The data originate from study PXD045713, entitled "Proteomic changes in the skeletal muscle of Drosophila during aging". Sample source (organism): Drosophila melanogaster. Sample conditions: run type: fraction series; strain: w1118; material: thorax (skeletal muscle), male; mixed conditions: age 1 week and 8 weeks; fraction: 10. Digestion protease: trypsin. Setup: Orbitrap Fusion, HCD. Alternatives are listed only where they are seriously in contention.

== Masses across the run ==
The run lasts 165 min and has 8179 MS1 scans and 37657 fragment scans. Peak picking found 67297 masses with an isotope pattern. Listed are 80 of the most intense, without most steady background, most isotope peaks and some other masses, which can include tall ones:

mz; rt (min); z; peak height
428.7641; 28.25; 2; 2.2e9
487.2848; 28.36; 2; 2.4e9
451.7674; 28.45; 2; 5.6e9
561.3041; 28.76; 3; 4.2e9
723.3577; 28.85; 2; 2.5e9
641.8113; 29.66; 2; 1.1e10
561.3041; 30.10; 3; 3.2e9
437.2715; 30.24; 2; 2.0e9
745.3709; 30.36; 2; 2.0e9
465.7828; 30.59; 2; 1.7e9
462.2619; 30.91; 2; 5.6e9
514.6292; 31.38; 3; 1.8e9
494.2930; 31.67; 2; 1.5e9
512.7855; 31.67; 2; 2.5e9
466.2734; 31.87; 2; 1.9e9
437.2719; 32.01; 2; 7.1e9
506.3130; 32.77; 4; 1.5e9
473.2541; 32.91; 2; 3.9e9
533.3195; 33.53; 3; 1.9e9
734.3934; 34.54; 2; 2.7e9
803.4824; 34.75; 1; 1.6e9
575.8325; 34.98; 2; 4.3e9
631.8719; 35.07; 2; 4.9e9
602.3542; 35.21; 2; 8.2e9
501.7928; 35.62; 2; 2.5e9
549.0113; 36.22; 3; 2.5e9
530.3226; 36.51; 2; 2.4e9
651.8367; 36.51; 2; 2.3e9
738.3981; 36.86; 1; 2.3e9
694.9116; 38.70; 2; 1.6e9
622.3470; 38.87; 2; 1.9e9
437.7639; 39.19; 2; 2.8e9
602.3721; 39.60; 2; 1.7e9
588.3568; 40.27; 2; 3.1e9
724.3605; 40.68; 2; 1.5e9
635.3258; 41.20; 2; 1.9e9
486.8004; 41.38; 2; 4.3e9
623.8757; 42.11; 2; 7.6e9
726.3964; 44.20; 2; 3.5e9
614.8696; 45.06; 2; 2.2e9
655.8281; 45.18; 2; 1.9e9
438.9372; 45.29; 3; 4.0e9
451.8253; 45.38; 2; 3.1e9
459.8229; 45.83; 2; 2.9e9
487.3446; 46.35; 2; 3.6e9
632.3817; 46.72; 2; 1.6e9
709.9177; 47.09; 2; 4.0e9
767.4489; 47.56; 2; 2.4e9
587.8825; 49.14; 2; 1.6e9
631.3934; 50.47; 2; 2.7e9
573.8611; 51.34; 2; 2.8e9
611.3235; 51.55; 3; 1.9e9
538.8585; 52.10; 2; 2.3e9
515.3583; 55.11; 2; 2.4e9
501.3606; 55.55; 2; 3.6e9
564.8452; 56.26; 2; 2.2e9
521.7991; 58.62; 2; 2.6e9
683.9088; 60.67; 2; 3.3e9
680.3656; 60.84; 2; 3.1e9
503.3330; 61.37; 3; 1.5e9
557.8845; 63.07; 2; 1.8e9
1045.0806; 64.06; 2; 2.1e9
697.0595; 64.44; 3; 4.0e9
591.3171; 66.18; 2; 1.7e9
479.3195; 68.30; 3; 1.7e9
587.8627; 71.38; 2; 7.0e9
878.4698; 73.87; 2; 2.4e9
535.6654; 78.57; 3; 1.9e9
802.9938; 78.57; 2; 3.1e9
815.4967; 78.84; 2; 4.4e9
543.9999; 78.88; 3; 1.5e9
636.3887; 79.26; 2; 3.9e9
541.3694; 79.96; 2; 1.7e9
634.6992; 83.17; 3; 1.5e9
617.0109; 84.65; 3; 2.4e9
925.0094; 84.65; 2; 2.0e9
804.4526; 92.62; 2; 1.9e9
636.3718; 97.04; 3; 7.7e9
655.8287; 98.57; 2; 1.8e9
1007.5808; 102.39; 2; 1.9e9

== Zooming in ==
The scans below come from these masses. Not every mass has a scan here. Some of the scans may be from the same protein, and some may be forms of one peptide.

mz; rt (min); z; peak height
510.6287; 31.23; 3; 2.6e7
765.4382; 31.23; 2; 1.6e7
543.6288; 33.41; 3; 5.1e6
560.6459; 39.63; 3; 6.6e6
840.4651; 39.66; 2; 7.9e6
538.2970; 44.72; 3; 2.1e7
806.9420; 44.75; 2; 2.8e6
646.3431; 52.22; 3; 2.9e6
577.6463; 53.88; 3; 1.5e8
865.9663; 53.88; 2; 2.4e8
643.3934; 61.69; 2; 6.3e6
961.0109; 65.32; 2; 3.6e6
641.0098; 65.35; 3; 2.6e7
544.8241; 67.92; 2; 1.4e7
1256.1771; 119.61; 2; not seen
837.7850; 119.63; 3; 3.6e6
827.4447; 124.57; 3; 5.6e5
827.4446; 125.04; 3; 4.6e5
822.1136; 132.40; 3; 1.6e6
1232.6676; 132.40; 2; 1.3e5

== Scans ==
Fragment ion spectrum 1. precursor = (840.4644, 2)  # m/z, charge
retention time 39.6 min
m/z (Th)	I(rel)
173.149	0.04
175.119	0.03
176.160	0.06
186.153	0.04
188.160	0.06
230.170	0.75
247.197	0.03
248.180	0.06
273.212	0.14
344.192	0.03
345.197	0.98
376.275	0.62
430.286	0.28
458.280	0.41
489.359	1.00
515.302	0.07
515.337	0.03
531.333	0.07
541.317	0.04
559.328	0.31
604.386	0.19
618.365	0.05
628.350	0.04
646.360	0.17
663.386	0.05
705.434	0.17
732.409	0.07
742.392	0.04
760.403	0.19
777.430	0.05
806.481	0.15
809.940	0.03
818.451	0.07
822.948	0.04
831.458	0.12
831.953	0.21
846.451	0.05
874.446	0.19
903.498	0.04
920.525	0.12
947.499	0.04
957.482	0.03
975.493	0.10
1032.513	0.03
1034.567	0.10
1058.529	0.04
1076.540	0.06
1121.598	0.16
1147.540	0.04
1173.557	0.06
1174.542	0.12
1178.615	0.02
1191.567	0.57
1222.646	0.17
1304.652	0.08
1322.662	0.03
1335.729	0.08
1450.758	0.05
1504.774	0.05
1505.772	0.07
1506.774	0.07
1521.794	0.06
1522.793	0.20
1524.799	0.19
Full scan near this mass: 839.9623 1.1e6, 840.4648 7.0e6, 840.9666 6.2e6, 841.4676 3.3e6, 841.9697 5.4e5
Ion assignments: 230.170 is tag ion | 345.197 is b1 | 376.275 is y1 | 430.286 is a2 | 458.280 is b2 | 489.359 is y2 | 531.333 is a3 | 541.317 is b3-H2O | 559.328 is b3 | 604.386 is y3 | 618.365 is a4 | 628.350 is b4-H2O | 646.360 is b4 | 705.434 is y4 | 732.409 is a5 | 742.392 is b5-H2O | 760.403 is b5 | 806.481 is y5 | 831.458 is prec-H2O++ | 831.953 is prec-NH3++ | 846.451 is a6 | 874.446 is b6 | 903.498 is y6-NH3 | 920.525 is y6 | 947.499 is a7 | 957.482 is b7-H2O | 975.493 is b7 | 1034.567 is y7 | 1058.529 is b8-H2O | 1076.540 is b8 | 1121.598 is y8 | 1173.557 is b9-H2O | 1174.542 is b9-NH3 | 1191.567 is b9 | 1222.646 is y9 | 1304.652 is b10 | 1335.729 is y10
Candidate: [+229.1629]-DITSNNTTDLK[+229.1629]
Assignment confidence: very strong, 99%

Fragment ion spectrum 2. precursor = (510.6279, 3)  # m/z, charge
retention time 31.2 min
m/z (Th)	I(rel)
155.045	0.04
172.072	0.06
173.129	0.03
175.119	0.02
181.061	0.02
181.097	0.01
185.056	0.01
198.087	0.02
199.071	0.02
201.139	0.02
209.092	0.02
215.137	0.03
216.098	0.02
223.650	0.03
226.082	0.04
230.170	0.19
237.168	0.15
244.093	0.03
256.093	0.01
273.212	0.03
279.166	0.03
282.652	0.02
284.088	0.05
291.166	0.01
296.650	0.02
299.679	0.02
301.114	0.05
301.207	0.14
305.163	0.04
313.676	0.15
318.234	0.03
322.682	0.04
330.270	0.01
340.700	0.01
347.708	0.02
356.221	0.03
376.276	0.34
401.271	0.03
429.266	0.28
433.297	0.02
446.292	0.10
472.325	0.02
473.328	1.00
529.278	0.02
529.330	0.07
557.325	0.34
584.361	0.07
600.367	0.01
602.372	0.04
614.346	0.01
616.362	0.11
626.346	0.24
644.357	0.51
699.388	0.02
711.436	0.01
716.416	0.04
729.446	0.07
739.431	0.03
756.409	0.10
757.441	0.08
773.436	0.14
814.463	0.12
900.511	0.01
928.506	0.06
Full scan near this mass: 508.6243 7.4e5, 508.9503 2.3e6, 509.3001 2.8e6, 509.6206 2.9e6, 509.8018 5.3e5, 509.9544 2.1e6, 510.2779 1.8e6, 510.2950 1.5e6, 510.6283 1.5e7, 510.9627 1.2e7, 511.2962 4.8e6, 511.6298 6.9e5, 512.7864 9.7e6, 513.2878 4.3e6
Ion assignments: 172.072 is int GN | 198.087 is int QS-H2O | 216.098 is int QS | 226.082 is int NE-H2O | 230.170 is tag ion | 237.168 is y2++ | 244.093 is int NE | 273.212 is a1 | 301.114 is int GNE | 301.207 is b1 | 376.276 is y1 | 401.271 is a2 | 429.266 is b2 | 473.328 is y2 | 529.330 is a3 | 557.325 is b3 | 584.361 is y3-H2O | 602.372 is y3 | 616.362 is a4 | 626.346 is b4-H2O | 644.357 is b4 | 699.388 is y4-NH3 | 716.416 is y4 | 729.446 is a5 | 739.431 is b5-H2O | 756.409 is y5-NH3 | 757.441 is b5 | 773.436 is y5 | 814.463 is b6 | 900.511 is a7 | 928.506 is b7
Candidate: [+229.1629]-AQQSIGNEPK[+229.1629]
Assignment confidence: very strong, 99%

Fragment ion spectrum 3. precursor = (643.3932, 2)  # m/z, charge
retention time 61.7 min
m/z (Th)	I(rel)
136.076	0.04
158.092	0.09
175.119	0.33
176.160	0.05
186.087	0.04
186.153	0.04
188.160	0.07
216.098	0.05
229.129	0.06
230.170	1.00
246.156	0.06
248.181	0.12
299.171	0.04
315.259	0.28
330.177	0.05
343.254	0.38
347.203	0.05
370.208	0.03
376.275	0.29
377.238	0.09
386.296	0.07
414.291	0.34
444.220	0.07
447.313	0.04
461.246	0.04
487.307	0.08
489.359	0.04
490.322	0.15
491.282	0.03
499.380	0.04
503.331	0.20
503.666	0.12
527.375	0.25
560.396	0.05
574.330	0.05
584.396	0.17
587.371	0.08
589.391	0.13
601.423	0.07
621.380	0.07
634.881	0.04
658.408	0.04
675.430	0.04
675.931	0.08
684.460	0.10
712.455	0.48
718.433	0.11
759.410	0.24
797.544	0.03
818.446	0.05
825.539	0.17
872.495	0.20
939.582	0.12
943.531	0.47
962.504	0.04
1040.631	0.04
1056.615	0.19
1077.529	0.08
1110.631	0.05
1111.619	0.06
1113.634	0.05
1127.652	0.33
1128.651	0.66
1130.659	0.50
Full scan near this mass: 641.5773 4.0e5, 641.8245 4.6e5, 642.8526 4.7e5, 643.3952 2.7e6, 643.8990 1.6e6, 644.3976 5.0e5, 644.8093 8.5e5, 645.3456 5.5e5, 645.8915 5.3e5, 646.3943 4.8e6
Ion assignments: 158.092 is y1-NH3 | 175.119 is y1 | 186.087 is int GQ | 216.098 is int NT | 229.129 is y2-NH3 | 230.170 is tag ion | 246.156 is y2 | 299.171 is int LGQ | 315.259 is a1 | 330.177 is y3-NH3 | 343.254 is b1 | 347.203 is y3 | 370.208 is int ALGQ | 386.296 is a2 | 414.291 is b2 | 444.220 is y4-NH3 | 461.246 is y4 | 499.380 is a3 | 527.375 is b3 | 574.330 is y5 | 584.396 is b4 | 634.881 is prec-NH3++ | 684.460 is a5 | 712.455 is b5 | 759.410 is y7 | 797.544 is a6 | 825.539 is b6 | 872.495 is y8 | 939.582 is b7 | 943.531 is y9 | 1040.631 is b8
Candidate: [+229.1629]-LALGQLNTAR
Assignment confidence: very strong, 99%

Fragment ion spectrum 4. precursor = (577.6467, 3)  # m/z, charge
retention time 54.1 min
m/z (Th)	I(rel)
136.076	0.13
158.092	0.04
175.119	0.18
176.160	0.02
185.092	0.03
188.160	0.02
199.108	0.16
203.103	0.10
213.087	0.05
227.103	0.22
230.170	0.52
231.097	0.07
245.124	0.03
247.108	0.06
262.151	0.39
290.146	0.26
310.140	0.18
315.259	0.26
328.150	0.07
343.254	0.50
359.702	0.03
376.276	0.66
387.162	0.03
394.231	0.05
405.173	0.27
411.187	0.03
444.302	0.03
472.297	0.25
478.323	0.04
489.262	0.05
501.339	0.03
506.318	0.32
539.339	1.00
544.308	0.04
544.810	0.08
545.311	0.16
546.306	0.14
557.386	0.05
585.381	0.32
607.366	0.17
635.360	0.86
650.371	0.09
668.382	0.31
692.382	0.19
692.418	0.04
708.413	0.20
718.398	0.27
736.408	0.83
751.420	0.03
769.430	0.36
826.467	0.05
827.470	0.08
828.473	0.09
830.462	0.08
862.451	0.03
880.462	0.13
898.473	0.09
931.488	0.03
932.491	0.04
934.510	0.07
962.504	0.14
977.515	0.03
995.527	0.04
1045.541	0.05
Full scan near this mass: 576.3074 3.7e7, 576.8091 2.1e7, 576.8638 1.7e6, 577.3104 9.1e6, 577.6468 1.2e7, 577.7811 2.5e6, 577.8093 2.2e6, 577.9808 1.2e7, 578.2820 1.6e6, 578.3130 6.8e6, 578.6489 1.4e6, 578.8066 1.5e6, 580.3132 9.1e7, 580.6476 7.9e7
Ion assignments: 136.076 is imm. Y | 199.108 is int TP | 203.103 is int ET-CO | 213.087 is int ET-H2O | 227.103 is int PE | 230.170 is tag ion | 231.097 is int ET | 310.140 is int ETP-H2O | 315.259 is a1 | 328.150 is int ETP | 343.254 is b1 | 376.276 is y1 | 478.323 is a2 | 489.262 is y6-H2O++ | 506.318 is b2 | 539.339 is y2 | 607.366 is a3 | 635.360 is b3 | 650.371 is y3-H2O | 668.382 is y3 | 708.413 is a4 | 718.398 is b4-H2O | 736.408 is b4 | 751.420 is y4-H2O | 769.430 is y4 | 880.462 is y5-H2O | 898.473 is y5 | 934.510 is a6 | 962.504 is b6 | 977.515 is y6-H2O | 995.527 is y6 | 1045.541 is b7-H2O
Candidate: [+229.1629]-IYETPETEYK[+229.1629]
Assignment confidence: very strong, 99%

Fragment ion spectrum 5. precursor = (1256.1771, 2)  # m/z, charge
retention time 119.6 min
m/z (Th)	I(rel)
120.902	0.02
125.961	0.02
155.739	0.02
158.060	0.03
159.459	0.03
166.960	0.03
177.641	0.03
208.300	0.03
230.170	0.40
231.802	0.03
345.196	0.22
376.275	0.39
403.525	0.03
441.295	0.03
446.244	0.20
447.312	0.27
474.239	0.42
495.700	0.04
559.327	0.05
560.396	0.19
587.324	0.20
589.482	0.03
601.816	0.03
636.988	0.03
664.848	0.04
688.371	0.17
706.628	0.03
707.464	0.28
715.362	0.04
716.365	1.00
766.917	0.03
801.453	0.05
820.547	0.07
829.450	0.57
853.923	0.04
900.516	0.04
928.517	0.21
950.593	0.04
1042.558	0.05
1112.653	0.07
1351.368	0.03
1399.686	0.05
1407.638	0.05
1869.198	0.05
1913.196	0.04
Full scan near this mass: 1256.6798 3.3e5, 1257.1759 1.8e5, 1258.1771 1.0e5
Ion assignments: 230.170 is tag ion | 345.196 is b1 | 376.275 is y1 | 446.244 is a2 | 447.312 is y2 | 474.239 is b2 | 559.327 is a3 | 560.396 is y3 | 587.324 is b3 | 688.371 is a4 | 707.464 is y4 | 716.365 is b4 | 801.453 is a5 | 820.547 is y5 | 829.450 is b5 | 900.516 is a6 | 928.517 is b6 | 1042.558 is b7 | 1112.653 is y7 | 1399.686 is b10
Candidate: [+229.1629]-DEIEIVNQNDYEIFLAK[+229.1629]
Assignment confidence: very strong, 99%

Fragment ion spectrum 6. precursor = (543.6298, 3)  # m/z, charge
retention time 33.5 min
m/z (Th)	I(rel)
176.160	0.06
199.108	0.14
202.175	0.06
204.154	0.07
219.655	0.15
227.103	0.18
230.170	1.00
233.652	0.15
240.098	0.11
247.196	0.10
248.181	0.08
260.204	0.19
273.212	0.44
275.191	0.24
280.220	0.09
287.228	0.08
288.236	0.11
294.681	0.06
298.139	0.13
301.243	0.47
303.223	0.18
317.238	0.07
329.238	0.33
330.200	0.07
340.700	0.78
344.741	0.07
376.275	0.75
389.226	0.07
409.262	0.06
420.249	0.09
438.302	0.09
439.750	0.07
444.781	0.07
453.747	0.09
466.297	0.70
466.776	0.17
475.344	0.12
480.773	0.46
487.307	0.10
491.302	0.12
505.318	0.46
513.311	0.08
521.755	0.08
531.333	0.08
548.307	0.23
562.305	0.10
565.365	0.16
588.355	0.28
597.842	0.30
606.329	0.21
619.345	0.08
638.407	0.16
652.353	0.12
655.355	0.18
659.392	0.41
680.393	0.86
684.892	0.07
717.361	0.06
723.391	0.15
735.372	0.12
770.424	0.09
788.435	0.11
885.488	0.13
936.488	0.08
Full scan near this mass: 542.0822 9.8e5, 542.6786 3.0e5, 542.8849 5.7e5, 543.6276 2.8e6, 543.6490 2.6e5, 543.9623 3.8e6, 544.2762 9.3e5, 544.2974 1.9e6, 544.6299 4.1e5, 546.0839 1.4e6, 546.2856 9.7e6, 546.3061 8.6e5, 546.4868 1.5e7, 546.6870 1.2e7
Ion assignments: 199.108 is int PE-CO | 227.103 is int PE | 230.170 is tag ion | 233.652 is b2++ | 298.139 is int PEA | 301.243 is a1 | 329.238 is b1 | 340.700 is b4++ | 376.275 is y1 | 389.226 is b5++ | 438.302 is a2 | 453.747 is b6++ | 466.297 is b2 | 487.307 is y2-H2O | 505.318 is y2 | 565.365 is b3 | 588.355 is y3-CH4SO | 652.353 is y3 | 659.392 is y4-CH4SO | 680.393 is b4 | 723.391 is y4 | 788.435 is y5-CH4SO | 885.488 is y6-CH4SO
Candidate: [+229.1629]-VHVDPEAM[+15.9949]EK[+229.1629]
Assignment confidence: very strong, 99%

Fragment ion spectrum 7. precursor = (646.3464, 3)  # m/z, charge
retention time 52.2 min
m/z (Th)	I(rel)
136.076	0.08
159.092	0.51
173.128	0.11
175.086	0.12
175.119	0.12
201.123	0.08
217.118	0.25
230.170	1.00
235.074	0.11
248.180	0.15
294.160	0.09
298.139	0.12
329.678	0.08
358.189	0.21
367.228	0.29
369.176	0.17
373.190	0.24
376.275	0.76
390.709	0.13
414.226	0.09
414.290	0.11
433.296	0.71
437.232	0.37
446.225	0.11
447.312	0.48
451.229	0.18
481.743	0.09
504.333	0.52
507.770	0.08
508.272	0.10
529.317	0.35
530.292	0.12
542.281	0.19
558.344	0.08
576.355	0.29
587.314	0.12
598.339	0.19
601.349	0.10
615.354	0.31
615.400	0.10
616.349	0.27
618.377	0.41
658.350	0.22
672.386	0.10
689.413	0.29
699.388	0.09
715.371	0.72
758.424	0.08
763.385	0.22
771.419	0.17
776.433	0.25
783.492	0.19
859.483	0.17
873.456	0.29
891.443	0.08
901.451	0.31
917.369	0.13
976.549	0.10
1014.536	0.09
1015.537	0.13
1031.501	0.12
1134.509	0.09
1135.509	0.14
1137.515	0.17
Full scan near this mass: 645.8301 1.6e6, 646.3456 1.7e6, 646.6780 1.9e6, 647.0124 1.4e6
Ion assignments: 136.076 is imm. Y | 159.092 is imm. W | 173.128 is int LS-CO | 201.123 is int LS | 230.170 is tag ion | 235.074 is int SM[+15.9949] | 294.160 is b3++ | 329.678 is b4++ | 358.189 is b5++ | 367.228 is b1 | 376.275 is y1 | 433.296 is y2 | 451.229 is b6++ | 504.333 is y3 | 507.770 is b7++ | 508.272 is b7++ iso1 | 530.292 is b2 | 542.281 is b8-H2O++ | 587.314 is b3 | 601.349 is y4-NH3 | 618.377 is y4 | 658.350 is b4 | 672.386 is y5-NH3 | 689.413 is y5 | 715.371 is b5 | 859.483 is y7-CH4SO | 873.456 is a6 | 901.451 is b6 | 1014.536 is b7
Candidate: [+229.1629]-HYGAGWLSM[+15.9949]ANAGK[+229.1629]
Assignment confidence: strong, 90%
Looks chimeric with: [+229.1629]-ALDSM[+15.9949]QASLEAEAK[+229.1629] [z=3] - 414.290 is b2 | 447.312 is y2 | 529.317 is b3 | 576.355 is y3 | 616.349 is b4 | 763.385 is b5 | 776.433 is y5 | 891.443 is b6 | 976.549 is y7

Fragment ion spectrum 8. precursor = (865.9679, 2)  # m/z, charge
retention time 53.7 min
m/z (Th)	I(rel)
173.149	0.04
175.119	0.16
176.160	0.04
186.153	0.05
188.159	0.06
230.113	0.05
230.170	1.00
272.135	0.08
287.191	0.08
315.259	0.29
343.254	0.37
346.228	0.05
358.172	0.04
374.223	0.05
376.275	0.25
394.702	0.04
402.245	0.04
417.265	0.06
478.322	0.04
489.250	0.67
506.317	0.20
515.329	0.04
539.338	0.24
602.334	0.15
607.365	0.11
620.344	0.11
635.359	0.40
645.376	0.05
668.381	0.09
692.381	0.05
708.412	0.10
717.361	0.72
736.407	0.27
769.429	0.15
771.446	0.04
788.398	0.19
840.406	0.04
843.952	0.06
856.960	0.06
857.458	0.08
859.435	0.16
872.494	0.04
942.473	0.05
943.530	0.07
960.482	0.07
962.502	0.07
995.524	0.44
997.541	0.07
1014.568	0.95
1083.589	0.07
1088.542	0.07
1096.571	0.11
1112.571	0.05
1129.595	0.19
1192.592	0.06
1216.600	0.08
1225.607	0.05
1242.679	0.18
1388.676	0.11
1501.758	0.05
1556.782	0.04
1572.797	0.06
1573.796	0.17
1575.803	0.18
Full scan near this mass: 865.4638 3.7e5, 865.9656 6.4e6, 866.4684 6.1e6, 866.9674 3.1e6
Same neutral mass as scan 4, in a different charge state and at about the same time. The peaks in common include that scan's b3, b4, b6, y1, y2, y3, y4 and y6.
Ion assignments: 230.170 is tag ion | 315.259 is a1 | 343.254 is b1 | 376.275 is y1 | 478.322 is a2 | 506.317 is b2 | 539.338 is y2 | 607.365 is a3 | 635.359 is b3 | 668.381 is y3 | 708.412 is a4 | 736.407 is b4 | 769.429 is y4 | 856.960 is prec-H2O++ | 857.458 is prec-NH3++ | 962.502 is b6 | 995.524 is y6 | 1096.571 is y7 | 1192.592 is b8 | 1225.607 is y8 | 1388.676 is y9
Candidate: [+229.1629]-IYETPETEYK[+229.1629]
Assignment confidence: very strong, 99%

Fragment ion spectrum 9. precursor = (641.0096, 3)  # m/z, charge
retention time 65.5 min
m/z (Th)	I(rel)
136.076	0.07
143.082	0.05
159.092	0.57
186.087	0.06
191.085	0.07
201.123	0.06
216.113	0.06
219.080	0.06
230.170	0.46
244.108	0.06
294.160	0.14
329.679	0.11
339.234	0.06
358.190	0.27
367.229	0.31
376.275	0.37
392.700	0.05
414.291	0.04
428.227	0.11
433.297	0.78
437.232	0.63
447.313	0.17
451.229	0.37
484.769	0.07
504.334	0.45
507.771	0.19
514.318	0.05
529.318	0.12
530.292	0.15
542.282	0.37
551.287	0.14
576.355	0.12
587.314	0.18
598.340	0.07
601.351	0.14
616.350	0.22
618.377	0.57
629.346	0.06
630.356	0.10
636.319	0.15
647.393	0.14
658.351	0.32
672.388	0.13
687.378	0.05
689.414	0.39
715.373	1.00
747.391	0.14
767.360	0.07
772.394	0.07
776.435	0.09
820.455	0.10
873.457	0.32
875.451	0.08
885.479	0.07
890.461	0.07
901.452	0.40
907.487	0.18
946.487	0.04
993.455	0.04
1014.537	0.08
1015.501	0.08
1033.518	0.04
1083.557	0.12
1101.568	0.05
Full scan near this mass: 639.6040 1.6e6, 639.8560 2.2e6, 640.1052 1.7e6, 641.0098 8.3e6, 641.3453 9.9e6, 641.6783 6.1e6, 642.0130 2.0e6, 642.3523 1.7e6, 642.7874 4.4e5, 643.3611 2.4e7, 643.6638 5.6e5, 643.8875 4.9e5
Relative to scan 7, this peptide measures about 16.01 Da lighter. The peaks in common include scan 7's b6++, b7, b7++, y1, y2, y3, y4 and y5.
Ion assignments: 136.076 is imm. Y | 159.092 is imm. W | 186.087 is int AN | 191.085 is int SM-CO | 201.123 is int LS | 216.113 is int GW-CO | 219.080 is int SM | 230.170 is tag ion | 244.108 is int GW | 294.160 is b3++ | 329.679 is b4++ | 339.234 is a1 | 358.190 is b5++ | 367.229 is b1 | 376.275 is y1 | 428.227 is int AGWL | 433.297 is y2 | 451.229 is b6++ | 504.334 is y3 | 507.771 is b7++ | 530.292 is b2 | 542.282 is b8-H2O++ | 551.287 is b8++ | 587.314 is b3 | 601.351 is y4-NH3 | 618.377 is y4 | 630.356 is a4 | 658.351 is b4 | 672.388 is y5-NH3 | 687.378 is a5 | 689.414 is y5 | 715.373 is b5 | 820.455 is y6 | 873.457 is a6 | 890.461 is y7-NH3 | 901.452 is b6 | 907.487 is y7 | 1014.537 is b7 | 1083.557 is b8-H2O | 1101.568 is b8
Candidate: [+229.1629]-HYGAGWLSMANAGK[+229.1629]
Assignment confidence: very strong, 99%
Looks chimeric with: [+229.1629]-ALDSMQASLEAEAK[+229.1629] [z=3] - 414.291 is b2 | 447.313 is y2 | 529.318 is b3 | 576.355 is y3 | 616.350 is b4 | 647.393 is y4 | 747.391 is b5 | 776.435 is y5 | 875.451 is b6 | 946.487 is b7 | 1033.518 is b8

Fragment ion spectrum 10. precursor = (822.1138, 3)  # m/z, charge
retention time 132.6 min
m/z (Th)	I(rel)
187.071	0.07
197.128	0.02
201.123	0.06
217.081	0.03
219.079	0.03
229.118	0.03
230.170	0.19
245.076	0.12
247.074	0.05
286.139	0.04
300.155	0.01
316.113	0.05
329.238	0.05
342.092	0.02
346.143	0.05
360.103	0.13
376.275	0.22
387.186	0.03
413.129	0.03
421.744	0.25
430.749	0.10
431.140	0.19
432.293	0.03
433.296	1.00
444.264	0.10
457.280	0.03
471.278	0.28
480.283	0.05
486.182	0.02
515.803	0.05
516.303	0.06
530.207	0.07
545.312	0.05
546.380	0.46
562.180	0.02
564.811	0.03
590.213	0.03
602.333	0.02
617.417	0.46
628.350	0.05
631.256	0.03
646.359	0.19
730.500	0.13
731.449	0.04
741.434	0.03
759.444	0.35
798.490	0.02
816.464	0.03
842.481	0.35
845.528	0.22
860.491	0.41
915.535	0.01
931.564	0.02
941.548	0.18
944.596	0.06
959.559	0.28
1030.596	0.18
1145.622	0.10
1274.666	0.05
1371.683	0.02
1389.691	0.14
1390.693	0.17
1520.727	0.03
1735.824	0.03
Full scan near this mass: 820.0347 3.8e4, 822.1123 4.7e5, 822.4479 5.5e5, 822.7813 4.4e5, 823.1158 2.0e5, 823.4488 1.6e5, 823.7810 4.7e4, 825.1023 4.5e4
Ion assignments: 187.071 is int AD | 201.123 is int TV | 217.081 is int DT | 219.079 is int DM-CO | 229.118 is int DI | 230.170 is tag ion | 245.076 is int DE | 247.074 is int DM | 286.139 is int VAD | 300.155 is int DIA | 316.113 is int ADE | 329.238 is b1 | 342.092 is int DED-H2O | 346.143 is int DMV | 360.103 is int DED | 376.275 is y1 | 387.186 is int TVAD | 431.140 is int ADED | 433.296 is y2 | 444.264 is b2 | 545.312 is b3 | 546.380 is y3 | 617.417 is y4 | 628.350 is b4-H2O | 646.359 is b4 | 730.500 is y5 | 731.449 is a5 | 741.434 is b5-H2O | 759.444 is b5 | 842.481 is b6-H2O | 845.528 is y6 | 860.491 is b6 | 931.564 is a7 | 941.548 is b7-H2O | 944.596 is y7 | 959.559 is b7 | 1030.596 is b8 | 1145.622 is b9 | 1274.666 is b10 | 1371.683 is b11-H2O | 1389.691 is b11 | 1390.693 is b11 iso1 | 1520.727 is b12
Candidate: [+229.1629]-VDTTLTVADEDMVDIALGK[+229.1629]
Assignment confidence: very strong, 99%

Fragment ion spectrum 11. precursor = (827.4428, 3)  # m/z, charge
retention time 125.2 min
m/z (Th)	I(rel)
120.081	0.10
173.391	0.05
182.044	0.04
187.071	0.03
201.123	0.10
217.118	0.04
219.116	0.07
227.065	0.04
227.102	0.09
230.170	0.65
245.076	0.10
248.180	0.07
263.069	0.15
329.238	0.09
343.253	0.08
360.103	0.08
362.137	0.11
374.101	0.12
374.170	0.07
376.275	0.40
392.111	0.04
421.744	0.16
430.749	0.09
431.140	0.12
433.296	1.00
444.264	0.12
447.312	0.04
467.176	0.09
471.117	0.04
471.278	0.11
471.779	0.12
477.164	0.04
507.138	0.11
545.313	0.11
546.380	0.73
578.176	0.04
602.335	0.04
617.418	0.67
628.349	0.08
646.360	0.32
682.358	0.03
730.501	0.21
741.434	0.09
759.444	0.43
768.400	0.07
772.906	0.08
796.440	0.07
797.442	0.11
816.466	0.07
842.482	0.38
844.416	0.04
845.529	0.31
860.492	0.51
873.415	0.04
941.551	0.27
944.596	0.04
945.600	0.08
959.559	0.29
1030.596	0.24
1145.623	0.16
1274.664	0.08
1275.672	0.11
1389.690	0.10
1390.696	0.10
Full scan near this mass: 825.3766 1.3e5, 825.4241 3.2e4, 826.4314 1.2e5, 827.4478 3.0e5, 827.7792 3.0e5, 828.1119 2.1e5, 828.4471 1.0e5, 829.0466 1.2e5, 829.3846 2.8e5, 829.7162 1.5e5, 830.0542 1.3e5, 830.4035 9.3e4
Compared with scan 10, the neutral mass is about 15.99 Da heavier. The peaks in common include scan 10's b11, y1, y2, y3, y4, y5, y6 and y7.
Ion assignments: 187.071 is int AD | 201.123 is int TV | 227.065 is int DE-H2O | 230.170 is tag ion | 245.076 is int DE | 263.069 is int DM[+15.9949] | 329.238 is b1 | 360.103 is int DED | 362.137 is int DM[+15.9949]V | 374.101 is int EDM[+15.9949]-H2O | 376.275 is y1 | 392.111 is int EDM[+15.9949] | 431.140 is int ADED | 433.296 is y2 | 444.264 is b2 | 477.164 is int DM[+15.9949]VD | 507.138 is int DEDM[+15.9949] | 545.313 is b3 | 546.380 is y3 | 617.418 is y4 | 628.349 is b4-H2O | 646.360 is b4 | 730.501 is y5 | 741.434 is b5-H2O | 759.444 is b5 | 842.482 is b6-H2O | 845.529 is y6 | 860.492 is b6 | 941.551 is b7-H2O | 944.596 is y7 | 959.559 is b7 | 1030.596 is b8 | 1145.623 is b9 | 1274.664 is b10 | 1275.672 is b10 iso1 | 1389.690 is b11 | 1390.696 is b11 iso1
Candidate: [+229.1629]-VDTTLTVADEDM[+15.9949]VDIALGK[+229.1629]
Assignment confidence: very strong, 99%

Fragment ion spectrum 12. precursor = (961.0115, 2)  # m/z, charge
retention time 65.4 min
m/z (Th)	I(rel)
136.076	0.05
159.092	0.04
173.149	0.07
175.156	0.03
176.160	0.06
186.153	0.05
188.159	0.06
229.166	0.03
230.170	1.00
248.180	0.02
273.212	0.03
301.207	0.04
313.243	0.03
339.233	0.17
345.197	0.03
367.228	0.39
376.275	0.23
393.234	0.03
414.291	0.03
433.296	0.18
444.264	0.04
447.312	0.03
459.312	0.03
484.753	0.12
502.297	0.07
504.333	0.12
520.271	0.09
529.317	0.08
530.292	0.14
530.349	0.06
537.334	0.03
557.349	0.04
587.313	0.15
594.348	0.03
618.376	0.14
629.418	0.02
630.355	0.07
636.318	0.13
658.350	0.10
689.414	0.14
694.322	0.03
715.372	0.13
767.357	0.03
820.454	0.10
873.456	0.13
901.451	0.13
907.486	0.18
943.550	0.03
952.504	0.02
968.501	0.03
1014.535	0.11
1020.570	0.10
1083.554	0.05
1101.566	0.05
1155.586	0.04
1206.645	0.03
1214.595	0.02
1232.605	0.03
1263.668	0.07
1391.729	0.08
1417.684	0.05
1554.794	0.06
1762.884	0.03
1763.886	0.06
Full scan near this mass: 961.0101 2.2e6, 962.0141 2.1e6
Same neutral mass as scan 9, in a different charge state and at about the same time. Shared peaks include that scan's b8, y1, y2, y3, y4, y5, y6 and y7.
Ion assignments: 136.076 is imm. Y | 159.092 is imm. W | 230.170 is tag ion | 339.233 is a1 | 367.228 is b1 | 376.275 is y1 | 433.296 is y2 | 502.297 is a2 | 504.333 is y3 | 530.292 is b2 | 587.313 is b3 | 618.376 is y4 | 630.355 is a4 | 658.350 is b4 | 689.414 is y5 | 715.372 is b5 | 820.454 is y6 | 873.456 is a6 | 901.451 is b6 | 907.486 is y7 | 952.504 is prec-NH3++ | 1014.535 is b7 | 1020.570 is y8 | 1083.554 is b8-H2O | 1101.566 is b8 | 1206.645 is y9 | 1214.595 is b9-H2O | 1232.605 is b9 | 1263.668 is y10 | 1391.729 is y12 | 1417.684 is b11 | 1554.794 is y13
Candidate: [+229.1629]-HYGAGWLSMANAGK[+229.1629]
Assignment confidence: very strong, 99%

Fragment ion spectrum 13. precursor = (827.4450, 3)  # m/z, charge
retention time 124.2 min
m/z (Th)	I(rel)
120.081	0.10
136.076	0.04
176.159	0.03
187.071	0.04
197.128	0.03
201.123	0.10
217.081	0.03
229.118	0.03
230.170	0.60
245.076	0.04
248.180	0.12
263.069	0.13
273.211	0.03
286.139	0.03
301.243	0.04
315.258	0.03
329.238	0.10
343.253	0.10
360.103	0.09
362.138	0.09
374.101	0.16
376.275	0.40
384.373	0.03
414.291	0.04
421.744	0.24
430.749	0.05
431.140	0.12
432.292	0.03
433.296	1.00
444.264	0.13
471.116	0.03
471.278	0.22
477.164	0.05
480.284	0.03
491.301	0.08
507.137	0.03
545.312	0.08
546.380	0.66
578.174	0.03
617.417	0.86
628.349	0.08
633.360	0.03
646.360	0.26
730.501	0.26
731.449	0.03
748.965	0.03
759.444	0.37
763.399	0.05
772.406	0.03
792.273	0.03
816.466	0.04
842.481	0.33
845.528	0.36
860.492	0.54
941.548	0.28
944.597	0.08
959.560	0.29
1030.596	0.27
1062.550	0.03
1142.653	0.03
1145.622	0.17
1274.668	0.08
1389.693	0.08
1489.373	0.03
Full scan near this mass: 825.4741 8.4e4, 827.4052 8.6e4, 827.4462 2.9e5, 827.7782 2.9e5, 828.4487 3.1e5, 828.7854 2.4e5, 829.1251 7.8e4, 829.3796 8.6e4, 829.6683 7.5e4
The same precursor as scan 11. Recurring here: that scan's b11, y1, y2, y3, y4, y5, y6 and y7.
Ion assignments: 187.071 is int AD | 201.123 is int TV | 217.081 is int DT | 229.118 is int DI | 230.170 is tag ion | 245.076 is int DE | 263.069 is int DM[+15.9949] | 286.139 is int VAD | 301.243 is a1 | 329.238 is b1 | 360.103 is int DED | 362.138 is int DM[+15.9949]V | 376.275 is y1 | 431.140 is int ADED | 433.296 is y2 | 444.264 is b2 | 477.164 is int DM[+15.9949]VD | 507.137 is int DEDM[+15.9949] | 545.312 is b3 | 546.380 is y3 | 617.417 is y4 | 628.349 is b4-H2O | 646.360 is b4 | 730.501 is y5 | 731.449 is a5 | 759.444 is b5 | 842.481 is b6-H2O | 845.528 is y6 | 860.492 is b6 | 941.548 is b7-H2O | 944.597 is y7 | 959.560 is b7 | 1030.596 is b8 | 1142.653 is y9-CH4SO | 1145.622 is b9 | 1274.668 is b10 | 1389.693 is b11
Candidate: [+229.1629]-VDTTLTVADEDM[+15.9949]VDIALGK[+229.1629]
Assignment confidence: very strong, 99%

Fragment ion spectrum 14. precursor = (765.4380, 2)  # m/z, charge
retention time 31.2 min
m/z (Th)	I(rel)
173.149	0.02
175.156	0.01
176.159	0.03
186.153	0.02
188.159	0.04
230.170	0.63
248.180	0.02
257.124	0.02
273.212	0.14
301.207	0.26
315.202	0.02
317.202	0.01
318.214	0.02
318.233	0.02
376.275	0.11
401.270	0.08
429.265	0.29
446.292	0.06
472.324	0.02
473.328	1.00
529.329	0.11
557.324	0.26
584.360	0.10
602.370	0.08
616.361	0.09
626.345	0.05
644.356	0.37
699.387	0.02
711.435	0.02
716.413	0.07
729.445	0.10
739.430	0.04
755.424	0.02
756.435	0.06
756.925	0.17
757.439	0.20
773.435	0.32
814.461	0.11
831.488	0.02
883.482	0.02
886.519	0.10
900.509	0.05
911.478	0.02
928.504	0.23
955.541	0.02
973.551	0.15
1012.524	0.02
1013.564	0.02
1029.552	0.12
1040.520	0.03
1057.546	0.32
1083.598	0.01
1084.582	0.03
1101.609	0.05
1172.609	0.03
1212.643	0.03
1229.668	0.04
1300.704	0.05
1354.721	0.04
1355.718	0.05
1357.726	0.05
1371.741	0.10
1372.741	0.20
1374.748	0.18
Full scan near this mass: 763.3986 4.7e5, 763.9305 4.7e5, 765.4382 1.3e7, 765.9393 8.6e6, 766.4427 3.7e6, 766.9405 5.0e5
The same neutral mass as scan 2, at another charge and at about the same time. The peaks in common include that scan's b5, b6, b7, y1, y2, y3, y4 and y5.
Ion assignments: 230.170 is tag ion | 257.124 is int QQ | 273.212 is a1 | 301.207 is b1 | 376.275 is y1 | 401.270 is a2 | 429.265 is b2 | 473.328 is y2 | 529.329 is a3 | 557.324 is b3 | 584.360 is y3-H2O | 602.370 is y3 | 616.361 is a4 | 626.345 is b4-H2O | 644.356 is b4 | 699.387 is y4-NH3 | 716.413 is y4 | 729.445 is a5 | 739.430 is b5-H2O | 755.424 is y5-H2O | 756.435 is prec-H2O++ | 756.925 is prec-NH3++ | 757.439 is b5 | 773.435 is y5 | 814.461 is b6 | 886.519 is y6 | 900.509 is a7 | 911.478 is b7-NH3 | 928.504 is b7 | 955.541 is y7-H2O | 973.551 is y7 | 1029.552 is a8 | 1040.520 is b8-NH3 | 1057.546 is b8 | 1083.598 is y8-H2O | 1084.582 is y8-NH3 | 1101.609 is y8 | 1212.643 is y9-NH3 | 1229.668 is y9
Candidate: [+229.1629]-AQQSIGNEPK[+229.1629]
Assignment confidence: very strong, 99%

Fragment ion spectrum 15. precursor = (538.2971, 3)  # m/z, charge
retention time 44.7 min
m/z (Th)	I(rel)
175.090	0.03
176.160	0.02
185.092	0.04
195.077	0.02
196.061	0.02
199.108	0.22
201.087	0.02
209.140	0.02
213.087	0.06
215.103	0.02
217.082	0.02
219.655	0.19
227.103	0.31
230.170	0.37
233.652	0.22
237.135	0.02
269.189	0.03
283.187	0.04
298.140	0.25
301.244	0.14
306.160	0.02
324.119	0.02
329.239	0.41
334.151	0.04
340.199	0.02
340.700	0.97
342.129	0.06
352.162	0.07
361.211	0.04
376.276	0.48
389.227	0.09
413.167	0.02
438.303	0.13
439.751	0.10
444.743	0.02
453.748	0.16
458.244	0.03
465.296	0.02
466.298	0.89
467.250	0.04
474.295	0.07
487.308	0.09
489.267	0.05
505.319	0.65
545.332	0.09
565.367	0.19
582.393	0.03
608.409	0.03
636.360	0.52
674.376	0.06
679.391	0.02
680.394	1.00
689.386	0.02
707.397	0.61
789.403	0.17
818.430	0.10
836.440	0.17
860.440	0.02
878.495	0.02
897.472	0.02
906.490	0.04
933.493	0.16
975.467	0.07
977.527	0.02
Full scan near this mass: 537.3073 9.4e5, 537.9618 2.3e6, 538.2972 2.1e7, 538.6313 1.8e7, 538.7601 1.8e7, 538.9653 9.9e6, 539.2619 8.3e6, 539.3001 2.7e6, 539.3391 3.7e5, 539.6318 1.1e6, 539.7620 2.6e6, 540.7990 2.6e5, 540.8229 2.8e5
Compared with scan 6, the neutral mass is about 16.00 Da lighter. The peaks in common include that scan's b2++, b3, b4, b4++, b5++, b6++, y1 and y2. Moved by the same mass: scan 6's y3 to 636.360, y4 to 707.397.
Ion assignments: 185.092 is int DP-CO | 199.108 is int PE-CO | 201.087 is int EA | 209.140 is int HV-CO | 213.087 is int DP | 215.103 is int VD | 227.103 is int PE | 230.170 is tag ion | 233.652 is b2++ | 237.135 is int HV | 283.187 is b3++ | 298.140 is int PEA | 301.244 is a1 | 324.119 is int DPE-H2O | 329.239 is b1 | 340.700 is b4++ | 342.129 is int DPE | 352.162 is int HVD | 376.276 is y1 | 389.227 is b5++ | 413.167 is int DPEA | 438.303 is a2 | 444.743 is b6-H2O++ | 453.748 is b6++ | 458.244 is y6-H2O++ | 466.298 is b2 | 467.250 is y6++ | 487.308 is y2-H2O | 489.267 is b7++ | 505.319 is y2 | 565.367 is b3 | 636.360 is y3 | 680.394 is b4 | 689.386 is y4-H2O | 707.397 is y4 | 818.430 is y5-H2O | 836.440 is y5 | 878.495 is a6 | 906.490 is b6 | 933.493 is y6 | 977.527 is b7
Candidate: [+229.1629]-VHVDPEAMEK[+229.1629]
Assignment confidence: very strong, 99%

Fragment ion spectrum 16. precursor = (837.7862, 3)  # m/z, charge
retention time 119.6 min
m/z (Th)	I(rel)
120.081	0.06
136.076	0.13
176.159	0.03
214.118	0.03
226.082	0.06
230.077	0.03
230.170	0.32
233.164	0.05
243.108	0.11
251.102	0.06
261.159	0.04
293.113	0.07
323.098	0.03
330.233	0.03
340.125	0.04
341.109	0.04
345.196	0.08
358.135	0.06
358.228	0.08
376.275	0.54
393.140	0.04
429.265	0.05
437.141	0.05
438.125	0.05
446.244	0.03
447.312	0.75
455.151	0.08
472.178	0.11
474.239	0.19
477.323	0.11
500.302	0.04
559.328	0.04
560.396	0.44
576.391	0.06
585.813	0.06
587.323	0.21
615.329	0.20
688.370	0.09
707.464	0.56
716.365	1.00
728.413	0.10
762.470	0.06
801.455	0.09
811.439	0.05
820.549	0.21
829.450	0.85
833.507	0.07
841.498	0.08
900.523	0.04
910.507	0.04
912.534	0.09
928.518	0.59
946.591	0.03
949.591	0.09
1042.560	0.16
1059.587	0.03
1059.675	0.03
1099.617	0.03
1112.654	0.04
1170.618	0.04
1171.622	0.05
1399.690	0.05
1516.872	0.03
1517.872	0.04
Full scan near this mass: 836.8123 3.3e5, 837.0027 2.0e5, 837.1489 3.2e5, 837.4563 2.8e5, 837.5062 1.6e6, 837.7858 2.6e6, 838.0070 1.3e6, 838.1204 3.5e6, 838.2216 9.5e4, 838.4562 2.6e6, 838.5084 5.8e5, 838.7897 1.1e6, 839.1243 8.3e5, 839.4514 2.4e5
Same neutral mass as scan 5, in a different charge state and at about the same time. Recurring here: scan 5's b7, b10, y1, y2, y3, y4, y5 and y7.
Ion assignments: 120.081 is imm. F | 136.076 is imm. Y | 214.118 is int VN | 230.077 is int ND | 230.170 is tag ion | 233.164 is int IF-CO | 243.108 is int NQ | 261.159 is int IF | 293.113 is int YE | 345.196 is b1 | 358.135 is int QND | 376.275 is y1 | 393.140 is int NDY | 446.244 is a2 | 447.312 is y2 | 472.178 is int NQND | 474.239 is b2 | 559.328 is a3 | 560.396 is y3 | 587.323 is b3 | 688.370 is a4 | 707.464 is y4 | 716.365 is b4 | 801.455 is a5 | 811.439 is b5-H2O | 820.549 is y5 | 829.450 is b5 | 900.523 is a6 | 910.507 is b6-H2O | 928.518 is b6 | 949.591 is y6 | 1042.560 is b7 | 1112.654 is y7 | 1170.618 is b8 | 1171.622 is b8 iso1 | 1399.690 is b10
Candidate: [+229.1629]-DEIEIVNQNDYEIFLAK[+229.1629]
Assignment confidence: very strong, 99%
Looks chimeric with: [+229.1629]-QAADIIAWVTK[+229.1629] [z=2] - 429.265 is b2 | 477.323 is y2 | 500.302 is b3 | 576.391 is y3 | 615.329 is b4 | 728.413 is b5 | 762.470 is y4 | 833.507 is y5 | 841.498 is b6 | 912.534 is b7 | 946.591 is y6 | 1059.675 is y7

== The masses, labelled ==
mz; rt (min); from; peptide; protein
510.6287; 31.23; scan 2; [+229.1629]-AQQSIGNEPK[+229.1629]; Nup358
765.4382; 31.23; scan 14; [+229.1629]-AQQSIGNEPK[+229.1629]; Nup358
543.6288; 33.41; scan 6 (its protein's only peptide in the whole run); [+229.1629]-VHVDPEAM[+15.9949]EK[+229.1629]; Nsf2 (rests on one peptide)
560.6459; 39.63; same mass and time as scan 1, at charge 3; [+229.1629]-DITSNNTTDLK[+229.1629]; Nup358
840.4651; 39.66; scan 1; [+229.1629]-DITSNNTTDLK[+229.1629]; Nup358
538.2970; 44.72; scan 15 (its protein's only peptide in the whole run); [+229.1629]-VHVDPEAMEK[+229.1629]; Nsf2 (rests on one peptide)
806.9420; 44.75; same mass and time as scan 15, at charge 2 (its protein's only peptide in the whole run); [+229.1629]-VHVDPEAMEK[+229.1629]; Nsf2 (rests on one peptide)
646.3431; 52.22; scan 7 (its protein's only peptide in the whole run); [+229.1629]-HYGAGWLSM[+15.9949]ANAGK[+229.1629]; Peptidyl-prolyl cis-trans isomerase (Q9W227) (rests on one peptide)
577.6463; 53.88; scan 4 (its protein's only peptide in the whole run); [+229.1629]-IYETPETEYK[+229.1629]; RpS3 (rests on one peptide)
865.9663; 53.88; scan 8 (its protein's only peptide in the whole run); [+229.1629]-IYETPETEYK[+229.1629]; RpS3 (rests on one peptide)
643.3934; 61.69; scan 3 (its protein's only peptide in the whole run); [+229.1629]-LALGQLNTAR; Non1 (rests on one peptide)
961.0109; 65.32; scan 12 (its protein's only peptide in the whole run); [+229.1629]-HYGAGWLSMANAGK[+229.1629]; Peptidyl-prolyl cis-trans isomerase (Q9W227) (rests on one peptide)
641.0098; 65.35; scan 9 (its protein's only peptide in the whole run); [+229.1629]-HYGAGWLSMANAGK[+229.1629]; Peptidyl-prolyl cis-trans isomerase (Q9W227) (rests on one peptide)
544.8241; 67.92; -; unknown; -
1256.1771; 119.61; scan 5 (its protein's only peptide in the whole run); [+229.1629]-DEIEIVNQNDYEIFLAK[+229.1629]; ref(2)P (rests on one peptide)
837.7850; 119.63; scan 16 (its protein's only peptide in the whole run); [+229.1629]-DEIEIVNQNDYEIFLAK[+229.1629]; ref(2)P (rests on one peptide)
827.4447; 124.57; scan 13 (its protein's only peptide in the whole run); [+229.1629]-VDTTLTVADEDM[+15.9949]VDIALGK[+229.1629]; GEO07753p1 (Q9VY92) (rests on one peptide)
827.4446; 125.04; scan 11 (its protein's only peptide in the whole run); [+229.1629]-VDTTLTVADEDM[+15.9949]VDIALGK[+229.1629]; GEO07753p1 (Q9VY92) (rests on one peptide)
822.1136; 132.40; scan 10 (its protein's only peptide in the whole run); [+229.1629]-VDTTLTVADEDMVDIALGK[+229.1629]; GEO07753p1 (Q9VY92) (rests on one peptide)
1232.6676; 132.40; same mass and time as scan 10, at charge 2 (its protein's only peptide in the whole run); [+229.1629]-VDTTLTVADEDMVDIALGK[+229.1629]; GEO07753p1 (Q9VY92) (rests on one peptide)

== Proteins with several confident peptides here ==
- Scans 1, 2 and 14: 2 peptides of E3 SUMO-protein ligase RanBP2 (Nup358, A0A0B4K7J2). These scans cover residues 1736-1745 and 2439-2449 of its 2718 residues.